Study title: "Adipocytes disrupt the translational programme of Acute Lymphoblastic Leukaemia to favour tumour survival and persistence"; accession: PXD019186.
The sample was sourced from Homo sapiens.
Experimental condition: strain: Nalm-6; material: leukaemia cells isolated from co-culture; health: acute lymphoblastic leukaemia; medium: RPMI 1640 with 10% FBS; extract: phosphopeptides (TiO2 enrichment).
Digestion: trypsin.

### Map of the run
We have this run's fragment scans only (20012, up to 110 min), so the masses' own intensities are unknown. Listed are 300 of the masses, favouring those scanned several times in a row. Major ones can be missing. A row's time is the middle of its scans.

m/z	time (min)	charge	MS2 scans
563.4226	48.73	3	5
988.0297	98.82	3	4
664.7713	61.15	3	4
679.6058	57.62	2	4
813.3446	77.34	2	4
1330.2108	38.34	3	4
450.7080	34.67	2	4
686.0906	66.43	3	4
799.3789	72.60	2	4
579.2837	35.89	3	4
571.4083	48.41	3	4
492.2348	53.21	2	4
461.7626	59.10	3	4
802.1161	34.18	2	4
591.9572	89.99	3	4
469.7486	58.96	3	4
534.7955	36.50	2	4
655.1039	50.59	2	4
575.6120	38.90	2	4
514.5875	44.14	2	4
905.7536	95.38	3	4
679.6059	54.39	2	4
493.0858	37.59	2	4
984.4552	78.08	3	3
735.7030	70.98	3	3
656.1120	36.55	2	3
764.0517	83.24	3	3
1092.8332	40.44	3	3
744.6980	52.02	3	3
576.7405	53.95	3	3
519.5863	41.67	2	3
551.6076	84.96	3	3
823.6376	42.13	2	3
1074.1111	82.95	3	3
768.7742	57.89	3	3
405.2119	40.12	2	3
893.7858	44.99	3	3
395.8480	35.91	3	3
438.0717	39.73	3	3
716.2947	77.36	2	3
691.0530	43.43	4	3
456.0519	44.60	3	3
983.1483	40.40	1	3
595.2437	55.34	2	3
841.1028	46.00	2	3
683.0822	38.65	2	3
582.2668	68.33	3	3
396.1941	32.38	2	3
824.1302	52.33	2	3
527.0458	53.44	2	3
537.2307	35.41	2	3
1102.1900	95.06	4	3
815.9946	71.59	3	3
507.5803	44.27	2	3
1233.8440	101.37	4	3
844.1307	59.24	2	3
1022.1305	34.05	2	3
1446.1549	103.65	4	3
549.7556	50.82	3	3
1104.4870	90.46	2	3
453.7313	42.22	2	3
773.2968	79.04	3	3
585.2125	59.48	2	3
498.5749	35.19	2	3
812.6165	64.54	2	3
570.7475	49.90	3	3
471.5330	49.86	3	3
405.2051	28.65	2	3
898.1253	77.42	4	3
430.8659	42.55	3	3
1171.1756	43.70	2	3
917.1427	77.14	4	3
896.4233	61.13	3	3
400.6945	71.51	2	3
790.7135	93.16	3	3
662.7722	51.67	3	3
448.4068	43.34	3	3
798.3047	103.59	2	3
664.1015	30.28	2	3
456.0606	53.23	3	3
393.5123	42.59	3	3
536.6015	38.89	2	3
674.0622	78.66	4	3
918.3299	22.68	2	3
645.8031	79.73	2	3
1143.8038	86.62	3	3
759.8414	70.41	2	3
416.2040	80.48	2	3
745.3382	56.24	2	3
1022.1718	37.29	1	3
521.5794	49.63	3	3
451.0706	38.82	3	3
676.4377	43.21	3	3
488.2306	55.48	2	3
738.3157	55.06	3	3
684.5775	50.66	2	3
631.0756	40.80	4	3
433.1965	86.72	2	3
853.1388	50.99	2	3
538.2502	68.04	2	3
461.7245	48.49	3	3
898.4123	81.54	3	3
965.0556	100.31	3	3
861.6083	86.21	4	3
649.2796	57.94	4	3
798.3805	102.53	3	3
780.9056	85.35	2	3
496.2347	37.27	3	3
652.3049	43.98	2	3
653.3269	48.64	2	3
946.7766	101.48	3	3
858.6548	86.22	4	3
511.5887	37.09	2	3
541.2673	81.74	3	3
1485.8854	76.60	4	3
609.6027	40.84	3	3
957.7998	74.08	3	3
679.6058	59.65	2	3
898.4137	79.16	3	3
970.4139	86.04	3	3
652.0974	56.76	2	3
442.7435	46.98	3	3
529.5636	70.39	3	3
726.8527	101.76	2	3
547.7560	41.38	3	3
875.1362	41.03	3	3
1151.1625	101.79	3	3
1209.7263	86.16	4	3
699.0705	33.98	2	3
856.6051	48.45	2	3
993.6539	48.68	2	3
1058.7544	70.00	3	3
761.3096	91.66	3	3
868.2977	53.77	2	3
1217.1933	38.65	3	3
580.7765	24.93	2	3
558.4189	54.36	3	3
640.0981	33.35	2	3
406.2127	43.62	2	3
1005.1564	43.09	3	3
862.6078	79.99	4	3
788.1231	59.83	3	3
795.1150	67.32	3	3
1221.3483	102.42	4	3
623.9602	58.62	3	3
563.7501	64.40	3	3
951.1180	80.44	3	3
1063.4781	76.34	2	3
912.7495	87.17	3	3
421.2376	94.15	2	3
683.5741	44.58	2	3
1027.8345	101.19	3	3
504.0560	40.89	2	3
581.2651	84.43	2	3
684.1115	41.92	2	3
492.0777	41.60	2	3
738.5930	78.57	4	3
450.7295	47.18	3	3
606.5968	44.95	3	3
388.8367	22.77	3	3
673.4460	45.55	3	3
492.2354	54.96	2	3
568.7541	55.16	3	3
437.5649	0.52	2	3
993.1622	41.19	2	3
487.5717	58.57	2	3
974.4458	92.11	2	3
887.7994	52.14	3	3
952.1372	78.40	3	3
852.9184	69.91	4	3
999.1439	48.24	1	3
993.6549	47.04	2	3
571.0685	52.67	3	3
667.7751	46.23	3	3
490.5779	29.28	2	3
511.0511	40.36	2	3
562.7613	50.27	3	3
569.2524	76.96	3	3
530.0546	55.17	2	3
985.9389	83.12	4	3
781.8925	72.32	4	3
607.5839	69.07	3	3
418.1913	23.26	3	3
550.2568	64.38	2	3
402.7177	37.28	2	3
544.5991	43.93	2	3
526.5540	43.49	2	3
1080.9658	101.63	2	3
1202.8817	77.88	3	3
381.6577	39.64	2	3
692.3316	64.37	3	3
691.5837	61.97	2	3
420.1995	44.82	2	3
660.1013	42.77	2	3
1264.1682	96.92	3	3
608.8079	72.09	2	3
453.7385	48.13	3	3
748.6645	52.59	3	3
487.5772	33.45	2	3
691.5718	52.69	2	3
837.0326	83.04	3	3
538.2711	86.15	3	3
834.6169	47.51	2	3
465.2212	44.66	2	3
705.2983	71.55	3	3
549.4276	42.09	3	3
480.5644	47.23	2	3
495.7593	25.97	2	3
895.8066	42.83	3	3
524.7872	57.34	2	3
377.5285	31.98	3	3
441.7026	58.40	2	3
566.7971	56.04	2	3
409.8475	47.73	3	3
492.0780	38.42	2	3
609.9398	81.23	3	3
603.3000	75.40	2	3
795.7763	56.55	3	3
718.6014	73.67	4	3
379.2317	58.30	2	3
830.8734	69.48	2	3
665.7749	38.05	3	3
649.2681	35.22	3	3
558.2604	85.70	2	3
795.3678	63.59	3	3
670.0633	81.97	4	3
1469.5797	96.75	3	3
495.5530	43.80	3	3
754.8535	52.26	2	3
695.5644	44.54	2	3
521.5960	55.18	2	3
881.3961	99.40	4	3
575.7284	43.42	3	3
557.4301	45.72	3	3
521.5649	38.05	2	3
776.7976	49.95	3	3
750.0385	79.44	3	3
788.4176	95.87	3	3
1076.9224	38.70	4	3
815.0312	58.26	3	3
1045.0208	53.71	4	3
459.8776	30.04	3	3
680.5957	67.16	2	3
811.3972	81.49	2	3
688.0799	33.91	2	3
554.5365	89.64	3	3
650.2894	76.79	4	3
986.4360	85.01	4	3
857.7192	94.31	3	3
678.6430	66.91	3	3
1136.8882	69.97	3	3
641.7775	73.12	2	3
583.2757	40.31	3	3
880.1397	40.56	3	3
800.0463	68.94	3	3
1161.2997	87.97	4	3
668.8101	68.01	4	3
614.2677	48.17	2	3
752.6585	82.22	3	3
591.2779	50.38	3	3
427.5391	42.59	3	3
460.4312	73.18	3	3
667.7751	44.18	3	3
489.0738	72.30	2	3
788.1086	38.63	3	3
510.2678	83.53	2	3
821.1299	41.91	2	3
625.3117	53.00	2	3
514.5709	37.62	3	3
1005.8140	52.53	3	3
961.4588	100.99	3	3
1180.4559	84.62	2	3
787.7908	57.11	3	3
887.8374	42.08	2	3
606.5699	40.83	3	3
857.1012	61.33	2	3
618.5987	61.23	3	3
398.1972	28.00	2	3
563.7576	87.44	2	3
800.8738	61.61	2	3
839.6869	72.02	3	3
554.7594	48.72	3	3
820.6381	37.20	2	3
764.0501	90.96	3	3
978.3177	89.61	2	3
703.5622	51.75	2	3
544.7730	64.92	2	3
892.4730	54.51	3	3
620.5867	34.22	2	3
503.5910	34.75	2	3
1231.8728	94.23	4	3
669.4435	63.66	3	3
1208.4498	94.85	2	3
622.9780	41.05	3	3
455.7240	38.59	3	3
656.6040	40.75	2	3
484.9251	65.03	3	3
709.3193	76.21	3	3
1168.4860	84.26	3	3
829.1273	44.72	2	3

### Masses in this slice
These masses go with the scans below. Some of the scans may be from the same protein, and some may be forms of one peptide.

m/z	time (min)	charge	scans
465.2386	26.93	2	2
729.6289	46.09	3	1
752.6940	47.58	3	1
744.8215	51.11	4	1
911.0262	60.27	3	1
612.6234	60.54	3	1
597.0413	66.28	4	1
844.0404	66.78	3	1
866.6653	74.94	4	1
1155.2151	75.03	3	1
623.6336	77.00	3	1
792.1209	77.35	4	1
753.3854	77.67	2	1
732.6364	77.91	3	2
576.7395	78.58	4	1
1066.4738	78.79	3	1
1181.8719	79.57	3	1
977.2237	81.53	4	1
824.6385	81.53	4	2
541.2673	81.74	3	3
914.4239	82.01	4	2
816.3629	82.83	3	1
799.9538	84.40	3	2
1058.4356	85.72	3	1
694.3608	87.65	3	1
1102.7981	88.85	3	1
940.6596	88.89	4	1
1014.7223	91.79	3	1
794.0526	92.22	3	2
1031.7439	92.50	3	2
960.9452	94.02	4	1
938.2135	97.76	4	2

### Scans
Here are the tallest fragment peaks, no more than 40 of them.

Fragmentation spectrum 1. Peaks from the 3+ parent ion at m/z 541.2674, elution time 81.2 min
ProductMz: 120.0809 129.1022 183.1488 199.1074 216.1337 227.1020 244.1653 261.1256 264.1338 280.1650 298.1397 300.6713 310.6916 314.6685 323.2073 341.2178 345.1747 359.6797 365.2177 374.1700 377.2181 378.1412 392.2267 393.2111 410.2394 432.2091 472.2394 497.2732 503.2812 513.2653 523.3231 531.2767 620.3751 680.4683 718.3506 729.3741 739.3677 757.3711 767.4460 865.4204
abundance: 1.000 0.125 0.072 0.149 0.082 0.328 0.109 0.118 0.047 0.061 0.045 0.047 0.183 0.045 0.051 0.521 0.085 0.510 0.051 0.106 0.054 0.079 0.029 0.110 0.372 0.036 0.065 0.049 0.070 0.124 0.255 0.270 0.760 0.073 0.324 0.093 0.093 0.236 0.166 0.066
Peptide call: SKESVPEFPLS[Phospho]PPK - 99%
From: Stathmin (STMN1, P16949)
Fragment assignments: 244.1653: y2; 341.2178: y3; 718.3506: y6; 359.6797: y6^2; 865.4204: y7; 216.1337: b2; 345.1747: b3; 432.2091: b4; 531.2767: b5; 314.6685: b6^2; 757.3711: b7; 129.1022: y1-18; 323.2073: y3-18; 410.2394: y4-98; 523.3231: y5-98; 620.3751: y6-98; 310.6916: y6-98^2; 767.4460: y7-98; 497.2732: y9-98^2; 199.1074: b2-17; 513.2653: b5-18; 739.3677: b7-18; 503.2812: a5; 729.3741: a7; 227.1020: internal PE; 374.1700: internal PEF; 378.1412: internal PLS[Phospho]; 120.0809: F immonium

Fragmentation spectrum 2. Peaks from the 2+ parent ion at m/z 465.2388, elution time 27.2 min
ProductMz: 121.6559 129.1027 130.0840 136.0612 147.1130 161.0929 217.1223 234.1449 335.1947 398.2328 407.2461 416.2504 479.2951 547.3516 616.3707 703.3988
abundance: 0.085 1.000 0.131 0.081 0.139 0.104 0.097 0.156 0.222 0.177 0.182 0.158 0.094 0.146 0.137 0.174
Peptide call: KSS[Phospho]LVTSK - 85%; alternatively KSSLVT[Phospho]SK - 5%; alternatively KS[Phospho]SLVTSK - 5%
The site of the modification is ambiguous.
From: Alpha-endosulfine (ENSA, O43768)
Fragment assignments, assuming the first: 147.1130: y1; 234.1449: y2; 335.1947: y3; 547.3516: y5; 129.1027: y1-18; 130.0840: y1-17; 217.1223: y2-17; 616.3707: y6-98; 703.3988: y7-98; 398.2328: b4-98; 416.2504: p-98^2

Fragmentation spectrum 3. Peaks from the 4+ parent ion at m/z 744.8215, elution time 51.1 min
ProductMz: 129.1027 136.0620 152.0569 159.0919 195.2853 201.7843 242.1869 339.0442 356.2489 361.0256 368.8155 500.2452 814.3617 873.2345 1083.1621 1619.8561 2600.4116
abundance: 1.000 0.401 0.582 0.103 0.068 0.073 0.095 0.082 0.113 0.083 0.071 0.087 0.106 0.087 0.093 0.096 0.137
Peptide call: unassigned

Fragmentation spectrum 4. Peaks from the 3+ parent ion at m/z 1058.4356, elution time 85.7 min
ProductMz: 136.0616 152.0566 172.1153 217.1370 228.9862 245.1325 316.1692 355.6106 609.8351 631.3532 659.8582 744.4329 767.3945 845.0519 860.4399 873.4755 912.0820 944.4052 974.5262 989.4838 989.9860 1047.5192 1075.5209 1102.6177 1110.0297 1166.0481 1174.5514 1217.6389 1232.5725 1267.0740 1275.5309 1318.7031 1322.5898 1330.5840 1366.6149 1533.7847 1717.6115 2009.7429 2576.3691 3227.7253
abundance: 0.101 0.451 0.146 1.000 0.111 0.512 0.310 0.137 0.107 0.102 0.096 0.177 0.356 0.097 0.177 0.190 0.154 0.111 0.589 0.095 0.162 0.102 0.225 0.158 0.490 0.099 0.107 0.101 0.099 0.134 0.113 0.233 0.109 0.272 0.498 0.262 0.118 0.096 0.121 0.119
Peptide call: no confident match

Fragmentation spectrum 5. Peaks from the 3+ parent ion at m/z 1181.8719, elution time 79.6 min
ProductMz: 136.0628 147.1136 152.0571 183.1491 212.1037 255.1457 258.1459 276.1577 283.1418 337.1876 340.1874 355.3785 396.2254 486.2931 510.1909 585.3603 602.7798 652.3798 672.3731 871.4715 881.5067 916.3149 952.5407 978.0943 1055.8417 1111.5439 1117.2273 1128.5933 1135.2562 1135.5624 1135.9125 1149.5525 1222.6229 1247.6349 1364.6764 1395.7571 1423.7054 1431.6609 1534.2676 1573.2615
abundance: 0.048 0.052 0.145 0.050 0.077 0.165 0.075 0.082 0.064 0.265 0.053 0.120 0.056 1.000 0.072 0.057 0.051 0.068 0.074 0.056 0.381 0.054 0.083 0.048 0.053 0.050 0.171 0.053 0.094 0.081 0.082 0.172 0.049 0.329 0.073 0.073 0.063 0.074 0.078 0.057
Peptide call: GPGAPGLAHLQES[Phospho]QAGS[Phospho]DTDVEEGKAPQAVPLEK - 40%; alternatively GPGAPGLAHLQESQAGS[Phospho]DT[Phospho]DVEEGKAPQAVPLEK - 25%; alternatively GPGAPGLAHLQES[Phospho]QAGSDT[Phospho]DVEEGKAPQAVPLEK - 25%
The site of the modification is ambiguous.
From: Mediator of DNA damage checkpoint protein 1 (MDC1, Q14676)
Fragment assignments, assuming the first: 147.1136: y1; 276.1577: y2; 486.2931: y4; 585.3603: y5; 881.5067: y8; 952.5407: y9; 1395.7571: y13; 212.1037: b3; 283.1418: b4; 871.4715: b10; 1128.5933: b12; 258.1459: y2-18; 1111.5439: b12-17; 255.1457: a4; 340.1874: internal PLE; 396.2254: internal PQAV

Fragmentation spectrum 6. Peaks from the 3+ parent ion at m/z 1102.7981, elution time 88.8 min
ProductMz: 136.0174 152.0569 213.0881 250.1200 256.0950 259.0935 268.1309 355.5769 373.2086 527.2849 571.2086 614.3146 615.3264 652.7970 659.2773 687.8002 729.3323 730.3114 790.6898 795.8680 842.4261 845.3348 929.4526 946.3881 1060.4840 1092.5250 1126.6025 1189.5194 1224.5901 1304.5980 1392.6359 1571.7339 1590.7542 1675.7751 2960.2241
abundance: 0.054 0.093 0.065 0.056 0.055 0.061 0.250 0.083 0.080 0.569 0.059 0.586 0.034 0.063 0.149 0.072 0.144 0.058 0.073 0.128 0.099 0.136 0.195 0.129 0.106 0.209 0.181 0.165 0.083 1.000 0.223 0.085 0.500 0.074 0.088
Peptide call: ALS[Phospho]EEM[Oxidation]ADTLEEGSASPTSPDYSLDSPGPEK - 60%; alternatively ALSEEM[Oxidation]ADTLEEGSAS[Phospho]PTSPDYSLDSPGPEK - 10%; alternatively ALSEEM[Oxidation]ADTLEEGSASPTS[Phospho]PDYSLDSPGPEK - 10%
The site of the modification is ambiguous.
From: SAM and SH3 domain-containing protein 3 (SASH3, O75995)
Fragment assignments, assuming the first: 373.2086: y3; 527.2849: y5; 614.3146: y6; 729.3323: y7; 842.4261: y8; 929.4526: y9; 1092.5250: y10; 1304.5980: y12; 652.7970: y12^2; 1189.5194: y11-18; 687.8002: y13-17^2; 1571.7339: y15-18; 659.2773: b6-98; 730.3114: b7-98; 845.3348: b8-98; 946.3881: b9-98; 213.0881: internal PD; 259.0935: internal EE

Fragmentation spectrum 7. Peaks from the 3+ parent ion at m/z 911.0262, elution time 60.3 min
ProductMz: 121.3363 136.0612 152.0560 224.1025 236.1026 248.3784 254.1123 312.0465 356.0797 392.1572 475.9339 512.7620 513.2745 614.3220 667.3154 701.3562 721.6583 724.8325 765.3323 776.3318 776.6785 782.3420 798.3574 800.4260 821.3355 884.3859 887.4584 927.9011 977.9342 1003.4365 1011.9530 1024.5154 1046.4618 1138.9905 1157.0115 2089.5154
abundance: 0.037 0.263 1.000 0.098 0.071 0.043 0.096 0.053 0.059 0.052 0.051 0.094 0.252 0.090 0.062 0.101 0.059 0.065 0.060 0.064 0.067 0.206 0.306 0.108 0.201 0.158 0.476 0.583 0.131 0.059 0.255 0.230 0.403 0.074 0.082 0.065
Peptide call: ATS[Phospho]PSSS[Phospho]VSGDFDDGHHSVSTPGPSR - 40%; alternatively AT[Phospho]SPSSS[Phospho]VSGDFDDGHHSVSTPGPSR - 10%; alternatively ATSPS[Phospho]SS[Phospho]VSGDFDDGHHSVSTPGPSR - 10%; alternatively ATSPSS[Phospho]S[Phospho]VSGDFDDGHHSVSTPGPSR - 5%
The site of the modification is ambiguous.
From: Protein polybromo-1 (PBRM1, Q86U86), if the peptide is right
Fragment assignments, assuming the first: 513.2745: y5; 614.3220: y6; 701.3562: y7; 800.4260: y8; 887.4584: y9; 1024.5154: y10; 512.7620: y10^2; 667.3154: y13^2; 724.8325: y14^2; 798.3574: y15^2; 884.3859: y17^2; 927.9011: y18^2; 1011.9530: y20-98^2

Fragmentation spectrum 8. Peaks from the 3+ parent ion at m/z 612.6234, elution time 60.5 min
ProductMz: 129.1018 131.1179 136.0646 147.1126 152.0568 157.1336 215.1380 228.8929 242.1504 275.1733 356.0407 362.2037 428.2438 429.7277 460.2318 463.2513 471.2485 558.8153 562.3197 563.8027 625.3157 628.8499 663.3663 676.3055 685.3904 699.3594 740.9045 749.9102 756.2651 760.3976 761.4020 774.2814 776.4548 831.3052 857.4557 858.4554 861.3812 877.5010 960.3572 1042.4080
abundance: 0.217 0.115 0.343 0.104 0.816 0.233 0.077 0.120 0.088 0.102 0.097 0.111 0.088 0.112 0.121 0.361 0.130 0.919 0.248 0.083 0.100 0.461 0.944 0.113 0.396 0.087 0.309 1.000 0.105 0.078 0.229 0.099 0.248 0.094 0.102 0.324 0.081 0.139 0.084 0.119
Peptide call: RSS[Phospho]FSEGQTLTVTSGAK - 50%; alternatively RS[Phospho]SFSEGQTLTVTSGAK - 45%; alternatively RSSFS[Phospho]EGQTLTVTSGAK - 5%
The site of the modification is ambiguous.
From: Run domain Beclin-1-interacting and cysteine-rich domain-containing protein (RUBCN, Q92622)
Fragment assignments, assuming the first: 147.1126: y1; 275.1733: y3; 362.2037: y4; 463.2513: y5; 562.3197: y6; 663.3663: y7; 776.4548: y8; 877.5010: y9; 774.2814: b6; 831.3052: b7; 129.1018: y1-18; 460.2318: b4-98; 676.3055: b6-98; 756.2651: b6-18; 861.3812: b8-98; 1042.4080: b9-18

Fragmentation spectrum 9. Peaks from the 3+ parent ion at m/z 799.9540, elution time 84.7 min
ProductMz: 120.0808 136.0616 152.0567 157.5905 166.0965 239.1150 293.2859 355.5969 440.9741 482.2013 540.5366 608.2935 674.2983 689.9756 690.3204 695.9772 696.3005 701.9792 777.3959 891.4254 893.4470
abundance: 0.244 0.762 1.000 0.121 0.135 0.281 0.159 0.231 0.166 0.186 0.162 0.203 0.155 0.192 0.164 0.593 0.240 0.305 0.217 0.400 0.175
Peptide call: unassigned

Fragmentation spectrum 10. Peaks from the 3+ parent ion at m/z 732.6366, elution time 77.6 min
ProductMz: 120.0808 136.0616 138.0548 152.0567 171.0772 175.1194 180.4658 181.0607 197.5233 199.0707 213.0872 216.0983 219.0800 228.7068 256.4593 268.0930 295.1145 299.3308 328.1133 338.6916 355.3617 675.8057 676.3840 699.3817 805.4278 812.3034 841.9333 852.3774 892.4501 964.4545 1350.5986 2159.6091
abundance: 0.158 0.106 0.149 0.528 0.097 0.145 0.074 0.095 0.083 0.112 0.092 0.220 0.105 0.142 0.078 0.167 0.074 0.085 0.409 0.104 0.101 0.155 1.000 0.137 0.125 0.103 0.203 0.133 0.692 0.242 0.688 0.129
Peptide call: SQS[Phospho]TTFNPDDMSEPEFKR - 35%; alternatively SQST[Phospho]TFNPDDMSEPEFKR - 25%; alternatively SQSTT[Phospho]FNPDDMSEPEFKR - 25%
The site of the modification is ambiguous.
From: Liprin-beta-1 (PPFIBP1, Q86W92)
Fragment assignments, assuming the first: 175.1194: y1; 676.3840: y5; 338.6916: y5^2; 805.4278: y6; 892.4501: y7; 1350.5986: y11; 675.8057: y11^2; 216.0983: b2; 199.0707: b2-17; 213.0872: internal PD; 219.0800: internal MS; 328.1133: internal PDD; 120.0808: F immonium

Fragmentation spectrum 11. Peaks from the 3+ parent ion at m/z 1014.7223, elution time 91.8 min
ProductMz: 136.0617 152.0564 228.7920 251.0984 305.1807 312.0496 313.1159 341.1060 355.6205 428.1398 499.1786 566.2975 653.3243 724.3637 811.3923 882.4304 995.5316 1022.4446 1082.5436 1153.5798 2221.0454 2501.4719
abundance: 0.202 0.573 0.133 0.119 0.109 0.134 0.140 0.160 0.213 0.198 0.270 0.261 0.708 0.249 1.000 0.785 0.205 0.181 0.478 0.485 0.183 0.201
Peptide call: DS[Phospho]QDASAEQS[Phospho]DHDDEVASLASASGGFGTK - 55%; alternatively DS[Phospho]QDAS[Phospho]AEQSDHDDEVASLASASGGFGTK - 30%
The site of the modification is ambiguous.
From: Enhancer of mRNA-decapping protein 4 (EDC4, Q6P2E9)
Fragment assignments, assuming the first: 305.1807: y3; 566.2975: y6; 653.3243: y7; 724.3637: y8; 811.3923: y9; 882.4304: y10; 1082.5436: y12; 1153.5798: y13; 313.1159: b3-98; 428.1398: b4-98; 499.1786: b5-98

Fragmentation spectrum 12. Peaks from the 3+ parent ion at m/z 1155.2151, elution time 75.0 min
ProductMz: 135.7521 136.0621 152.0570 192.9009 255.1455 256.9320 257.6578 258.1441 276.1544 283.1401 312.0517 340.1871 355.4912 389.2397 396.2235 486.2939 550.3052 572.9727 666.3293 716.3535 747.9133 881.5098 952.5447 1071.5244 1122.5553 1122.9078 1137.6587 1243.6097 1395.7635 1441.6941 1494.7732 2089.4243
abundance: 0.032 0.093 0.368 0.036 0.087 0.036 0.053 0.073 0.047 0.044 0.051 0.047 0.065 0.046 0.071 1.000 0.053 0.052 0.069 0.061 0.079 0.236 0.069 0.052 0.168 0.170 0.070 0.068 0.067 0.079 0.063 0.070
Peptide call: GPGAPGLAHLQESQAGS[Phospho]DTDVEEGKAPQAVPLEK - 35%; alternatively GPGAPGLAHLQES[Phospho]QAGSDTDVEEGKAPQAVPLEK - 35%; alternatively GPGAPGLAHLQESQAGSDT[Phospho]DVEEGKAPQAVPLEK - 15%
The site of the modification is ambiguous.
From: Mediator of DNA damage checkpoint protein 1 (MDC1, Q14676)
Fragment assignments, assuming the first: 276.1544: y2; 389.2397: y3; 486.2939: y4; 881.5098: y8; 952.5447: y9; 1137.6587: y11; 1395.7635: y13; 747.9133: y14^2; 283.1401: b4; 550.3052: b7; 258.1441: y2-18; 255.1455: a4; 1122.5553: p-98^3; 340.1871: internal PLE; 396.2235: internal PQAV

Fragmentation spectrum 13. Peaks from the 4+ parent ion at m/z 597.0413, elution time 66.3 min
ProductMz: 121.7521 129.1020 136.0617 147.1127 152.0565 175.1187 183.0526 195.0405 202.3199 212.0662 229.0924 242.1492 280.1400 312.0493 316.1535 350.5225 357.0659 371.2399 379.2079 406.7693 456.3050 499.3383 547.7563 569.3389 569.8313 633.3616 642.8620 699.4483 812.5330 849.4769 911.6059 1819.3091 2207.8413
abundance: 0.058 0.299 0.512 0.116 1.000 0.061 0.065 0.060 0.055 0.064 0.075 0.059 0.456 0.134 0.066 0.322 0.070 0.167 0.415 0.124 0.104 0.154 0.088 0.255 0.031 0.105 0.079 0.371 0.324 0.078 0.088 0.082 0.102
Peptide call: AAHVPENS[Phospho]DTEQDVLTVKPVR - 60%; alternatively AAHVPENSDT[Phospho]EQDVLTVKPVR - 30%
The site of the modification is ambiguous.
From: Zinc finger protein 106 (ZNF106, Q9H2Y7)
Fragment assignments, assuming the first: 175.1187: y1; 371.2399: y3; 499.3383: y4; 699.4483: y6; 812.5330: y7; 406.7693: y7^2; 911.6059: y8; 456.3050: y8^2; 280.1400: b3; 379.2079: b4; 569.3389: y10-17^2; 633.3616: y11-18^2

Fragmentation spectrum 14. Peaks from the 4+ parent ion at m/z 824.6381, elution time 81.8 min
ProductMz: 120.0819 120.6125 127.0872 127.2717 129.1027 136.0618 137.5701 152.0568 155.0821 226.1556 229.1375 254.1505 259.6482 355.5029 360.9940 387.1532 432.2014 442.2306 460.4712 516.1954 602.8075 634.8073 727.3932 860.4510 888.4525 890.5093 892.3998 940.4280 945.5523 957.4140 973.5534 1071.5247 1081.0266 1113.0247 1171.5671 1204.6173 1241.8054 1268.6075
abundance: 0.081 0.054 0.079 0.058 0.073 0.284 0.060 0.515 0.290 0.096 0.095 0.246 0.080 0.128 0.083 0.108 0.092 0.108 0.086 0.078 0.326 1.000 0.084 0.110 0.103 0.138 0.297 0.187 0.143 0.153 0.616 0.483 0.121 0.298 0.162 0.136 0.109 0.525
Peptide call: T[Phospho]PPRDLPTIPGVTSPSSDEPPM[Oxidation]EASQSHLR - 60%
From: Eukaryotic translation initiation factor 4E-binding protein 1 (EIF4EBP1, Q13541), if the peptide is right
Fragment assignments: 727.3932: y6; 1268.6075: y11; 634.8073: y11^2; 892.3998: y16^2; 1071.5247: b9; 1204.6173: y11-64; 602.8075: y11-64^2; 940.4280: b8-18; 973.5534: b9-98; 127.0872: internal PG-28; 155.0821: internal PG; 254.1505: internal PGV; 387.1532: internal PSSD; 442.2306: internal PGVTS; 516.1954: internal PSSDE

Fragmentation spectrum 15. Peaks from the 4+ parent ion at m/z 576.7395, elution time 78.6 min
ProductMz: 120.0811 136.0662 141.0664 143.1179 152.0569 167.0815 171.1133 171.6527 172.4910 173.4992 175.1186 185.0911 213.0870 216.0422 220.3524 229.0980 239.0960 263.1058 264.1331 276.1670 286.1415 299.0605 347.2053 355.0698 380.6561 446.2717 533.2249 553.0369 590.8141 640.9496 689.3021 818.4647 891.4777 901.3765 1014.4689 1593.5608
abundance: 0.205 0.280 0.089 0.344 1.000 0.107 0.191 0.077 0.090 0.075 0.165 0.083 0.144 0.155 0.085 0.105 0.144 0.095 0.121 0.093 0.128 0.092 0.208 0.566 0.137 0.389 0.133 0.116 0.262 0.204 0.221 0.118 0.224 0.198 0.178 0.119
Peptide call: VADPDHDHTGFLT[Phospho]EY[Phospho]VATR - 95%
From: Mitogen-activated protein kinase 1 (MAPK1, P28482)
Fragment assignments: 175.1186: y1; 276.1670: y2; 347.2053: y3; 446.2717: y4; 689.3021: y5; 171.1133: b2; 286.1415: b3; 901.3765: y7-98; 1014.4689: y8-98; 143.1179: a2; 120.0811: F immonium; 216.0422: Y(ph) immonium

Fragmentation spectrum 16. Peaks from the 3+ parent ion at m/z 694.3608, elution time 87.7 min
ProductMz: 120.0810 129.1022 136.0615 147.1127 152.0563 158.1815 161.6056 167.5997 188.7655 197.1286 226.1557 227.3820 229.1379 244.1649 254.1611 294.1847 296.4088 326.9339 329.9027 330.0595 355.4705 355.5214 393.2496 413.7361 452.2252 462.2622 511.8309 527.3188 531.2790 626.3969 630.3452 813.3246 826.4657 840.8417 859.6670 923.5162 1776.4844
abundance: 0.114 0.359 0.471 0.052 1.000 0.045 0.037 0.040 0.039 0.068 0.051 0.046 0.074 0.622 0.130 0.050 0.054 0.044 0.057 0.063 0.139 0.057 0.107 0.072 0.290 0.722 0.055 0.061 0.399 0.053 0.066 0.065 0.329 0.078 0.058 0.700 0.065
Peptide call: RPES[Phospho]PPSILTPPVVPTADK - 85%; alternatively RPESPPS[Phospho]ILTPPVVPTADK - 5%
The site of the modification is ambiguous.
From: Protein AF-17 (MLLT6, P55198)
Fragment assignments, assuming the first: 147.1127: y1; 531.2790: y5; 630.3452: y6; 826.4657: y8; 413.7361: y8^2; 923.5162: y9; 462.2622: y9^2; 254.1611: b2; 129.1022: y1-18; 452.2252: b4-98; 813.3246: b7-18; 197.1286: internal PV; 393.2496: internal PPVV

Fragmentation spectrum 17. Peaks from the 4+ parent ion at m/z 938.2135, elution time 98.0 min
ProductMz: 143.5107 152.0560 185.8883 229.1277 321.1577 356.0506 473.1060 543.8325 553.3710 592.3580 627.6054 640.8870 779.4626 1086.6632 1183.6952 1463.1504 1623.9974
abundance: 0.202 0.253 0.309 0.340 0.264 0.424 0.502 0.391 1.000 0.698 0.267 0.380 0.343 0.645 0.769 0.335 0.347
Peptide call: none found

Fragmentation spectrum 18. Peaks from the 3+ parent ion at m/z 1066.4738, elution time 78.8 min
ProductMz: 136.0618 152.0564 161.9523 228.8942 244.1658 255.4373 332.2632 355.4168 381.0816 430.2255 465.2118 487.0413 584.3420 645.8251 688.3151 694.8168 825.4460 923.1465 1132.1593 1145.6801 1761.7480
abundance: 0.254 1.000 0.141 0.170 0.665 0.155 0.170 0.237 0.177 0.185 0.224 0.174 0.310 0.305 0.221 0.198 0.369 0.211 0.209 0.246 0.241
Peptide call: TNLTSQSSTTNLPGSPGSPGS[Phospho]PGS[Phospho]PGSPGSVPK - 10%; alternatively TNLTSQSSTTNLPGSPGS[Phospho]PGSPGS[Phospho]PGSPGSVPK - 5%; alternatively TNLTSQSSTTNLPGS[Phospho]PGSPGSPGS[Phospho]PGSPGSVPK - 5%; alternatively TNLTSQSSTTNLPGSPGS[Phospho]PGS[Phospho]PGSPGSPGSVPK - 5%
The site of the modification is ambiguous.
From: Serine/threonine-protein phosphatase 4 regulatory subunit 3A (PPP4R3A, Q6IN85), if the peptide is right
Fragment assignments, assuming the first: 244.1658: y2; 584.3420: y6; 825.4460: y9; 430.2255: b4

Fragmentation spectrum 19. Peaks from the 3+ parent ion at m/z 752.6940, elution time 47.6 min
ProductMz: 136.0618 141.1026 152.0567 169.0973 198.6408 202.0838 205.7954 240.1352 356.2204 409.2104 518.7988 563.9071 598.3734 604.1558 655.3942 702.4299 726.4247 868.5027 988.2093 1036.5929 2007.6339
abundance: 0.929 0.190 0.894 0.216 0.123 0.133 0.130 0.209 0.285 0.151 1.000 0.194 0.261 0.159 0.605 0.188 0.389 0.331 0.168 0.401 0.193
Peptide call: QRS[Phospho]PS[Phospho]PAPAPAPAAAAGPPTRK - 60%
From: Splicing factor, arginine/serine-rich 19 (SCAF1, Q9H7N4), if the peptide is right
Fragment assignments: 598.3734: y5; 655.3942: y6; 726.4247: y7; 868.5027: y9; 1036.5929: y11; 518.7988: y11^2; 141.1026: internal PA-28; 169.0973: internal PA; 240.1352: internal APA

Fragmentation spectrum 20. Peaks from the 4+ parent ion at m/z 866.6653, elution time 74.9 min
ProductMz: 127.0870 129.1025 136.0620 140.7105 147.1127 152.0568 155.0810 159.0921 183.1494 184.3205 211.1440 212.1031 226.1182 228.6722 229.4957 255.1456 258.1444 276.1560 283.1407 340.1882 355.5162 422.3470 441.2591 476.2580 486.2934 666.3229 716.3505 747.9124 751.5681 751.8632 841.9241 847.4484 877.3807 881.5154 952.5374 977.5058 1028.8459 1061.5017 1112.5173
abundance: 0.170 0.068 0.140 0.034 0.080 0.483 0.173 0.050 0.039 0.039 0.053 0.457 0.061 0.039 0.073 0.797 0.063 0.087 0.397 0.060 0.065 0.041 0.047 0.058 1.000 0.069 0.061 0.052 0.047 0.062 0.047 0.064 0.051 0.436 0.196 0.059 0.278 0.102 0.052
Peptide call: GPGAPGLAHLQES[Phospho]QAGSDTDVEEGKAPQAVPLEK - 40%; alternatively GPGAPGLAHLQESQAGS[Phospho]DTDVEEGKAPQAVPLEK - 35%; alternatively GPGAPGLAHLQESQAGSDT[Phospho]DVEEGKAPQAVPLEK - 15%
The site of the modification is ambiguous.
From: Mediator of DNA damage checkpoint protein 1 (MDC1, Q14676)
Fragment assignments, assuming the first: 147.1127: y1; 276.1560: y2; 486.2934: y4; 881.5154: y8; 441.2591: y8^2; 747.9124: y14^2; 155.0810: b2; 212.1031: b3; 283.1407: b4; 877.3807: b18^2; 129.1025: y1-18; 258.1444: y2-18; 127.0870: a2; 255.1456: a4; 183.1494: internal PL-28; 211.1440: internal PL; 226.1182: internal PQ; 340.1882: internal PLE

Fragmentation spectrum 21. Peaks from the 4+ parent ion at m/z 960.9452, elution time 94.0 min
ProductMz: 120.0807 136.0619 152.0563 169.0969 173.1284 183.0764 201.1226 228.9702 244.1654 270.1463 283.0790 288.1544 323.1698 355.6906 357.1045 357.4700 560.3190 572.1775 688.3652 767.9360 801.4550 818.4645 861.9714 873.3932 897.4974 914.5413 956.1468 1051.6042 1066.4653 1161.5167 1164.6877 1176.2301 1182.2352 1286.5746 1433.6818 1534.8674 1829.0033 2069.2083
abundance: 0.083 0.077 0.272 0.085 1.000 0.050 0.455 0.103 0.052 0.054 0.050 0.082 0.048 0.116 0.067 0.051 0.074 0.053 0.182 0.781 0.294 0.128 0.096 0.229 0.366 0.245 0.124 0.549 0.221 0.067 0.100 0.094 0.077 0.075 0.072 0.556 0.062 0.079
Peptide call: TVSSDGC[Carbamidomethyl]ST[Phospho]PSREEGGC[Carbamidomethyl]SLASTPATTLHLLQLSGQR - 40%; alternatively TVSSDGC[Carbamidomethyl]S[Phospho]TPSREEGGC[Carbamidomethyl]SLASTPATTLHLLQLSGQR - 15%; alternatively TVSSDGC[Carbamidomethyl]STPS[Phospho]REEGGC[Carbamidomethyl]SLASTPATTLHLLQLSGQR - 15%; alternatively TVSS[Phospho]DGC[Carbamidomethyl]STPSREEGGC[Carbamidomethyl]SLASTPATTLHLLQLSGQR - 10%
The site of the modification is ambiguous.
From: TP53-binding protein 1 (TP53BP1, Q12888), if the peptide is right
Fragment assignments, assuming the first: 560.3190: y5; 688.3652: y6; 801.4550: y7; 914.5413: y8; 1051.6042: y9; 1164.6877: y10; 1534.8674: y14; 767.9360: y14^2; 818.4645: y15^2; 861.9714: y16^2; 897.4974: y17^2; 956.1468: y27^3; 201.1226: b2; 288.1544: b3; 270.1463: b3-18; 173.1284: a2; 169.0969: internal PA

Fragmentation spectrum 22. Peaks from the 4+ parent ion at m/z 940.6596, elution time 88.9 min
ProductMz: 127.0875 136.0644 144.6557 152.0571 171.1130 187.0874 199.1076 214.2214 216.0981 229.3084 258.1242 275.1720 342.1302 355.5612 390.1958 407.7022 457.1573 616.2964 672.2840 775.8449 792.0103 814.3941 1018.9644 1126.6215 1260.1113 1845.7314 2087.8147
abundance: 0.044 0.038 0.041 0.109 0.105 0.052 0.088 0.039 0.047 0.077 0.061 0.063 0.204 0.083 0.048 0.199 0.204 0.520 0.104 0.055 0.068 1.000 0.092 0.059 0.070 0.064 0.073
Peptide call: SKPSS[Phospho]PVVSEKEFNLDDNIPEDDS[Phospho]GVPTPEDAGK - 10%; alternatively S[Phospho]KPSS[Phospho]PVVSEKEFNLDDNIPEDDSGVPTPEDAGK - 10%; alternatively SKPS[Phospho]S[Phospho]PVVSEKEFNLDDNIPEDDSGVPTPEDAGK - 10%; alternatively SKPSS[Phospho]PVVS[Phospho]EKEFNLDDNIPEDDSGVPTPEDAGK - 10%
The site of the modification is ambiguous.
From: SAM and SH3 domain-containing protein 3 (SASH3, O75995), if the peptide is right
Fragment assignments, assuming the first: 275.1720: y3; 390.1958: y4; 616.2964: y6; 814.3941: y8; 407.7022: y8^2; 187.0874: y4-17^2; 199.1076: b2-17; 342.1302: internal PED; 457.1573: internal PEDD

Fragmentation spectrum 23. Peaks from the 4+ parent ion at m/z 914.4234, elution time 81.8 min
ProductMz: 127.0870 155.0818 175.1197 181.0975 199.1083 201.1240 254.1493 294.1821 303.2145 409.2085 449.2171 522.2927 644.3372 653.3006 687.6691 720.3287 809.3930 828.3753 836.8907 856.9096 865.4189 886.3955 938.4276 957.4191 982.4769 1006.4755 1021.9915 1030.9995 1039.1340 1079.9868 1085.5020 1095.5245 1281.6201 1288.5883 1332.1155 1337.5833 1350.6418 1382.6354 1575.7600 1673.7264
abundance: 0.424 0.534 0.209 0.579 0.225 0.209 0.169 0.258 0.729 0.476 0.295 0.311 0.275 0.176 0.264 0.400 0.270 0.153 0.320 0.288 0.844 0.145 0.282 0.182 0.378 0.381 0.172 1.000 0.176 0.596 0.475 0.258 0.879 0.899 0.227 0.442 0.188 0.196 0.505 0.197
Peptide call: DLPTIPGVTSPSSDEPPMEASQSHLRNS[Phospho]PEDKR - 50%; alternatively DLPTIPGVTSPSSDEPPMEAS[Phospho]QSHLRNSPEDKR - 20%; alternatively DLPTIPGVTSPSSDEPPMEASQS[Phospho]HLRNSPEDKR - 20%
The site of the modification is ambiguous.
From: Eukaryotic translation initiation factor 4E-binding protein 1 (EIF4EBP1, Q13541)
Fragment assignments, assuming the first: 175.1197: y1; 303.2145: y2; 644.3372: y5; 1079.9868: y18^2; 720.3287: y18^3; 1337.5833: y23^2; 1039.1340: y28^3; 982.4769: y17-98^2; 1030.9995: y18-98^2; 1095.5245: y19-98^2; 1288.5883: y23-98^2; 1332.1155: y24-98^2; 1382.6354: y25-98^2; 409.2085: b4-18; 522.2927: b5-18; 1575.7600: b16-18; 201.1240: a2; 127.0870: internal PG-28; 155.0818: internal PG; 181.0975: internal PT-18; 199.1083: internal PT; 254.1493: internal PGV

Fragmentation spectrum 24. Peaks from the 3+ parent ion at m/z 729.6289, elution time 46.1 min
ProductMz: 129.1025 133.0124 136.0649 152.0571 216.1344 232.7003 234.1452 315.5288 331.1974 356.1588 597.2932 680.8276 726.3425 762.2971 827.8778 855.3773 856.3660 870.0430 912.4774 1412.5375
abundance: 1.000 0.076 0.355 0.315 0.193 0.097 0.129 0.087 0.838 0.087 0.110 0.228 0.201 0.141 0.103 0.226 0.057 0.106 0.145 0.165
Peptide call: SKYGLQDS[Phospho]DEEEEEHPSK - 75%; alternatively SKY[Phospho]GLQDSDEEEEEHPSK - 10%
The site of the modification is ambiguous.
From: Nuclear pore complex protein Nup98-Nup96 (NUP98, P52948)
Fragment assignments, assuming the first: 234.1452: y2; 331.1974: y3; 597.2932: y5; 726.3425: y6; 855.3773: y7; 216.1344: b2; 129.1025: y1-18; 1412.5375: y12-98

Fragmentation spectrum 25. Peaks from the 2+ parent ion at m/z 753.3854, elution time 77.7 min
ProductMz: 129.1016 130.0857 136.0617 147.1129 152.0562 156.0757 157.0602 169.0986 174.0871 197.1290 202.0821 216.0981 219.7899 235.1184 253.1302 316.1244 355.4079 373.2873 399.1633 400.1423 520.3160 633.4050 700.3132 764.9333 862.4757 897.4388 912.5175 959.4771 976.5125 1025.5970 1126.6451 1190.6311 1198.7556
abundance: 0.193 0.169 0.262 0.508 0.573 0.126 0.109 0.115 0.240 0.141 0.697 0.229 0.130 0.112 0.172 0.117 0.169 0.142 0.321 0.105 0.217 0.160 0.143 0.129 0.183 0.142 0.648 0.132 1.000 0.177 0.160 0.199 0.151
Peptide call: not identified

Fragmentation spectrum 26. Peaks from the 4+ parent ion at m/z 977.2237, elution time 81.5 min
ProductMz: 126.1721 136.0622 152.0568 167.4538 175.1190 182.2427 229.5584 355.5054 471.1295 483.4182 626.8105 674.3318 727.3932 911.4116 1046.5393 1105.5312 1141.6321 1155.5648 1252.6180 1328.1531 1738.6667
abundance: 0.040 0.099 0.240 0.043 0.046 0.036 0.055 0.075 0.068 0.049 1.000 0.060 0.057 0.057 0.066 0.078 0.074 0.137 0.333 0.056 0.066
Peptide call: NS[Phospho]PVTKTPPRDLPTIPGVTSPSSDEPPMEASQSHLR - 20%; alternatively NSPVTKTPPRDLPTIPGVTS[Phospho]PSSDEPPMEASQSHLR - 15%; alternatively NSPVTKT[Phospho]PPRDLPTIPGVTSPSSDEPPMEASQSHLR - 10%
The site of the modification is ambiguous.
From: Eukaryotic translation initiation factor 4E-binding protein 1 (EIF4EBP1, Q13541), if the peptide is right
Fragment assignments, assuming the first: 175.1190: y1; 727.3932: y6; 1155.5648: y10; 1252.6180: y11; 626.8105: y11^2

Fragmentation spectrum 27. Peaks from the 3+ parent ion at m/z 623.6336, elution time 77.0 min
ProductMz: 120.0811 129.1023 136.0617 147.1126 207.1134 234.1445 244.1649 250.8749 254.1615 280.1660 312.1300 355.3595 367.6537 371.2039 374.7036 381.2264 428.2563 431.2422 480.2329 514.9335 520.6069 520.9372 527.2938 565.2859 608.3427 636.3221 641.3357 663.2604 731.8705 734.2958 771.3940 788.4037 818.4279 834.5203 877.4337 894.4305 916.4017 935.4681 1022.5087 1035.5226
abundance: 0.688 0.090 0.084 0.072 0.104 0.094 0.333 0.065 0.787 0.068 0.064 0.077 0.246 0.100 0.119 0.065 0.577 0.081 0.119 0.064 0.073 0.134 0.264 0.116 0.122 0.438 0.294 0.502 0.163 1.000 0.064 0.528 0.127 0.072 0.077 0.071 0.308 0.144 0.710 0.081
Peptide call: RPS[Phospho]QNAISFFNVGHSK - 99%
From: Oxysterol-binding protein-related protein 11 (OSBPL11, Q9BXB4)
Fragment assignments: 147.1126: y1; 234.1445: y2; 371.2039: y3; 527.2938: y5; 641.3357: y6; 788.4037: y7; 935.4681: y8; 1022.5087: y9; 254.1615: b2; 663.2604: b5; 734.2958: b6; 367.6537: b6^2; 129.1023: y1-18; 565.2859: b5-98; 636.3221: b6-98; 916.4017: b8-18; 120.0811: F immonium

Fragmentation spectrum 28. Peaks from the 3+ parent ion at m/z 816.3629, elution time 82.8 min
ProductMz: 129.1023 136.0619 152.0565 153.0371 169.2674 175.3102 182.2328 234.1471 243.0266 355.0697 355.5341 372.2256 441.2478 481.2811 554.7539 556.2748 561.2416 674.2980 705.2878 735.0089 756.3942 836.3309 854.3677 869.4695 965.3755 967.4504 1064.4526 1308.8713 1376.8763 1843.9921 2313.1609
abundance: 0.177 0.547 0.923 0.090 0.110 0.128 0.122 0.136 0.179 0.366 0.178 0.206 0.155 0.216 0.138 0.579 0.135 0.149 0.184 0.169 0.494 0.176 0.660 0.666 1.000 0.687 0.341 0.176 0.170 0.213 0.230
Peptide call: KEC[Carbamidomethyl]SEAMEVETSVISIDS[Phospho]PQK - 90%
From: TP53-binding protein 1 (TP53BP1, Q12888)
Fragment assignments: 372.2256: y3; 854.3677: y7; 967.4504: y8; 705.2878: b6; 836.3309: b7; 965.3755: b8; 1064.4526: b9; 129.1023: y1-18; 441.2478: y4-98; 556.2748: y5-98; 756.3942: y7-98; 869.4695: y8-98

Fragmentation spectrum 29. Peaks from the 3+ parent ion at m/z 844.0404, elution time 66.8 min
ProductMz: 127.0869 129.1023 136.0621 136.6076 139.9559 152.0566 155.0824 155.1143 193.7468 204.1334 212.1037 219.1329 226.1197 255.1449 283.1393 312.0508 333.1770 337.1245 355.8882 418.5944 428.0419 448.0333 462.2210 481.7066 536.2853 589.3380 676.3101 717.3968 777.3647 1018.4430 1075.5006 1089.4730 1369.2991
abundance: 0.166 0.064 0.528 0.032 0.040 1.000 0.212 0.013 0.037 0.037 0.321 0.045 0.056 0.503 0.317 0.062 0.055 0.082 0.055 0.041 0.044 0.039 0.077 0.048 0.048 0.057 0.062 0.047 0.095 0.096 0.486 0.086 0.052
Peptide call: GPGAPGLAHLQESQAGS[Phospho]DTDVEEGK - 85%
From: Mediator of DNA damage checkpoint protein 1 (MDC1, Q14676)
Fragment assignments: 204.1334: y2; 333.1770: y3; 462.2210: y4; 676.3101: y6; 777.3647: y7; 155.0824: b2; 212.1037: b3; 283.1393: b4; 129.1023: y1-18; 1018.4430: y10-98; 1089.4730: y11-98; 1075.5006: y21-98^2; 127.0869: a2; 255.1449: a4; 226.1197: internal PGA

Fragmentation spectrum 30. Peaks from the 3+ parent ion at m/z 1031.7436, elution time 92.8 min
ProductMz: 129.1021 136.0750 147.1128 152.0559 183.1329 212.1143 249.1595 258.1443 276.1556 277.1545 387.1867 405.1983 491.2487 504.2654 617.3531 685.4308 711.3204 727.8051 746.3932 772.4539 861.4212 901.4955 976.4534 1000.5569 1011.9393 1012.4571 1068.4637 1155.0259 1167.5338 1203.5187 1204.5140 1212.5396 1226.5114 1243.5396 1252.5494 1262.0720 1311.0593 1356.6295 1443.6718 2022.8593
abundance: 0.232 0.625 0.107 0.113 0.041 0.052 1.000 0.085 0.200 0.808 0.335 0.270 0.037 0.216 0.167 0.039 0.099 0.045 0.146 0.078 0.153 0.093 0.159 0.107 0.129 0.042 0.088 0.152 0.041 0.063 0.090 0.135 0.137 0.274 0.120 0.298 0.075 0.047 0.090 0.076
Peptide call: YLVDGT[Phospho]KPNAGSEEIS[Phospho]S[Phospho]EDDELVEEK - 50%; alternatively YLVDGTKPNAGS[Phospho]EEIS[Phospho]S[Phospho]EDDELVEEK - 30%
The site of the modification is ambiguous.
From: Protein AATF (AATF, Q9NY61), if the peptide is right
Fragment assignments, assuming the first: 147.1128: y1; 276.1556: y2; 405.1983: y3; 504.2654: y4; 617.3531: y5; 746.3932: y6; 861.4212: y7; 976.4534: y8; 277.1545: b2; 491.2487: b4; 129.1021: y1-18; 258.1443: y2-18; 387.1867: y3-18; 727.8051: y12-98^2; 1443.6718: b14-98; 249.1595: a2; 136.0750: Y immonium

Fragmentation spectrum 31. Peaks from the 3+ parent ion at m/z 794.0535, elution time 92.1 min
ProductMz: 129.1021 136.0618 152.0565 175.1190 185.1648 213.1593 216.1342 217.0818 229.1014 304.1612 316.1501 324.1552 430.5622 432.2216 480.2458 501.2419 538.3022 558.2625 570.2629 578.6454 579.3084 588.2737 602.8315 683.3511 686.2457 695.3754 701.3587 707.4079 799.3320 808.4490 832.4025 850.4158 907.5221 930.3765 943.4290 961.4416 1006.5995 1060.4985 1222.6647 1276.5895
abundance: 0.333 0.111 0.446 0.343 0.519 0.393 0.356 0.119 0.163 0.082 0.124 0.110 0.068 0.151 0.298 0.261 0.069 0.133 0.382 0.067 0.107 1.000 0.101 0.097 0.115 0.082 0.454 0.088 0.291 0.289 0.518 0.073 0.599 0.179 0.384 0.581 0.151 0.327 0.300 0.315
Peptide call: VLSKPPEGVVSEVEMLSS[Phospho]QER - 95%
From: A-kinase anchor protein 12 (AKAP12, Q02952)
Fragment assignments: 175.1190: y1; 304.1612: y2; 432.2216: y3; 686.2457: y5; 799.3320: y6; 930.3765: y7; 213.1593: b2; 808.4490: b8; 907.5221: b9; 1006.5995: b10; 1222.6647: b12; 501.2419: y4-98; 588.2737: y5-98; 701.3587: y6-98; 832.4025: y7-98; 961.4416: y8-98; 1060.4985: y9-98; 1276.5895: y11-98; 538.3022: b11-18^2; 602.8315: b12-18^2; 185.1648: a2; 216.1342: internal SK; 217.0818: internal SE; 316.1501: internal VSE; 324.1552: internal PPE; 480.2458: internal PPEGV; 579.3084: internal PPEGVV

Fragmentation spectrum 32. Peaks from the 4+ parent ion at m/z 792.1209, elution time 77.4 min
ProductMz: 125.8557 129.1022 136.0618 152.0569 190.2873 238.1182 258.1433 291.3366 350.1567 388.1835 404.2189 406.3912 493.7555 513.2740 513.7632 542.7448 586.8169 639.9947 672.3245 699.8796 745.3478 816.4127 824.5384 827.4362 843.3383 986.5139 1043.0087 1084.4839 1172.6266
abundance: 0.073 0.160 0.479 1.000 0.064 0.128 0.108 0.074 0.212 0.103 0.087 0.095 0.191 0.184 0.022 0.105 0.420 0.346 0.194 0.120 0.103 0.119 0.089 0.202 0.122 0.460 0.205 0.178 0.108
Peptide call: YSKPTAPAPS[Phospho]APPS[Phospho]PSAPEPPKADLFEQK - 15%; alternatively YS[Phospho]KPTAPAPSAPPS[Phospho]PSAPEPPKADLFEQK - 15%; alternatively YSKPT[Phospho]APAPSAPPS[Phospho]PSAPEPPKADLFEQK - 15%
The site of the modification is ambiguous.
From: Protein AF-17 (MLLT6, P55198), if the peptide is right
Fragment assignments, assuming the first: 404.2189: y3; 1172.6266: y10; 586.8169: y10^2; 699.8796: y12^2; 827.4362: y15^2; 672.3245: y18^3; 816.4127: b8; 129.1022: y1-18; 258.1433: y2-17

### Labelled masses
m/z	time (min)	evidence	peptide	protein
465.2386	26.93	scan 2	KSS[Phospho]LVTSK (site uncertain)	ENSA
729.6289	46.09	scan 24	SKYGLQDS[Phospho]DEEEEEHPSK (site uncertain)	NUP98
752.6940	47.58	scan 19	QRS[Phospho]PS[Phospho]PAPAPAPAAAAGPPTRK (uncertain)	SCAF1, if the peptide is right
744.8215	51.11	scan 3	no label	-
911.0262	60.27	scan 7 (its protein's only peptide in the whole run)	ATS[Phospho]PSSS[Phospho]VSGDFDDGHHSVSTPGPSR (only a guess)	PBRM1, if the peptide is right (rests on one peptide)
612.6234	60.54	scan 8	RSS[Phospho]FSEGQTLTVTSGAK (site uncertain)	RUBCN
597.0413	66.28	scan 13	AAHVPENS[Phospho]DTEQDVLTVKPVR (site uncertain)	ZNF106
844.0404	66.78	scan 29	GPGAPGLAHLQESQAGS[Phospho]DTDVEEGK	MDC1
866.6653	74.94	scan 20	GPGAPGLAHLQES[Phospho]QAGSDTDVEEGKAPQAVPLEK (site uncertain)	MDC1
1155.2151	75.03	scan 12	GPGAPGLAHLQESQAGS[Phospho]DTDVEEGKAPQAVPLEK (site uncertain)	MDC1
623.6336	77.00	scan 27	RPS[Phospho]QNAISFFNVGHSK	OSBPL11
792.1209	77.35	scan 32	YSKPTAPAPS[Phospho]APPS[Phospho]PSAPEPPKADLFEQK (only a guess)	MLLT6, if the peptide is right
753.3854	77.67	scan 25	no label	-
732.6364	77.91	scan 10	SQS[Phospho]TTFNPDDMSEPEFKR (site uncertain)	PPFIBP1
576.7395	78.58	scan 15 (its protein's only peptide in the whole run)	VADPDHDHTGFLT[Phospho]EY[Phospho]VATR	MAPK1 (rests on one peptide)
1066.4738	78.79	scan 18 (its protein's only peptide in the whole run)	TNLTSQSSTTNLPGSPGSPGS[Phospho]PGS[Phospho]PGSPGSVPK (only a guess)	PPP4R3A, if the peptide is right (rests on one peptide)
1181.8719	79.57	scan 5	GPGAPGLAHLQES[Phospho]QAGS[Phospho]DTDVEEGKAPQAVPLEK (site uncertain)	MDC1
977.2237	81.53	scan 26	NS[Phospho]PVTKTPPRDLPTIPGVTSPSSDEPPMEASQSHLR (only a guess)	EIF4EBP1, if the peptide is right
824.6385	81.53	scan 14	T[Phospho]PPRDLPTIPGVTSPSSDEPPM[Oxidation]EASQSHLR (uncertain)	EIF4EBP1, if the peptide is right
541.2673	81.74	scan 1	SKESVPEFPLS[Phospho]PPK	STMN1
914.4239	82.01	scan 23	DLPTIPGVTSPSSDEPPMEASQSHLRNS[Phospho]PEDKR (site uncertain)	EIF4EBP1
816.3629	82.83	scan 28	KEC[Carbamidomethyl]SEAMEVETSVISIDS[Phospho]PQK	TP53BP1
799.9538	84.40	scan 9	no label	-
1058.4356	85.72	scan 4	no label	-
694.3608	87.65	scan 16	RPES[Phospho]PPSILTPPVVPTADK (site uncertain)	MLLT6
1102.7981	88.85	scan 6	ALS[Phospho]EEM[Oxidation]ADTLEEGSASPTSPDYSLDSPGPEK (site uncertain)	SASH3
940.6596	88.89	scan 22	SKPSS[Phospho]PVVSEKEFNLDDNIPEDDS[Phospho]GVPTPEDAGK (only a guess)	SASH3, if the peptide is right
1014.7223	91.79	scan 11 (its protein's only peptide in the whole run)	DS[Phospho]QDASAEQS[Phospho]DHDDEVASLASASGGFGTK (site uncertain)	EDC4 (rests on one peptide)
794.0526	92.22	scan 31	VLSKPPEGVVSEVEMLSS[Phospho]QER	AKAP12
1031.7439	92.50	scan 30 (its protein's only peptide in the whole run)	YLVDGT[Phospho]KPNAGSEEIS[Phospho]S[Phospho]EDDELVEEK (uncertain)	AATF, if the peptide is right (rests on one peptide)
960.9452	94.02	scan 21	TVSSDGC[Carbamidomethyl]ST[Phospho]PSREEGGC[Carbamidomethyl]SLASTPATTLHLLQLSGQR (only a guess)	TP53BP1, if the peptide is right
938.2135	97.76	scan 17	no label	-

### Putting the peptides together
- Scans 5, 12, 20 and 29: 2 peptides of Mediator of DNA damage checkpoint protein 1 (MDC1, Q14676). These scans cover residues 360-393 of its 2089 residues.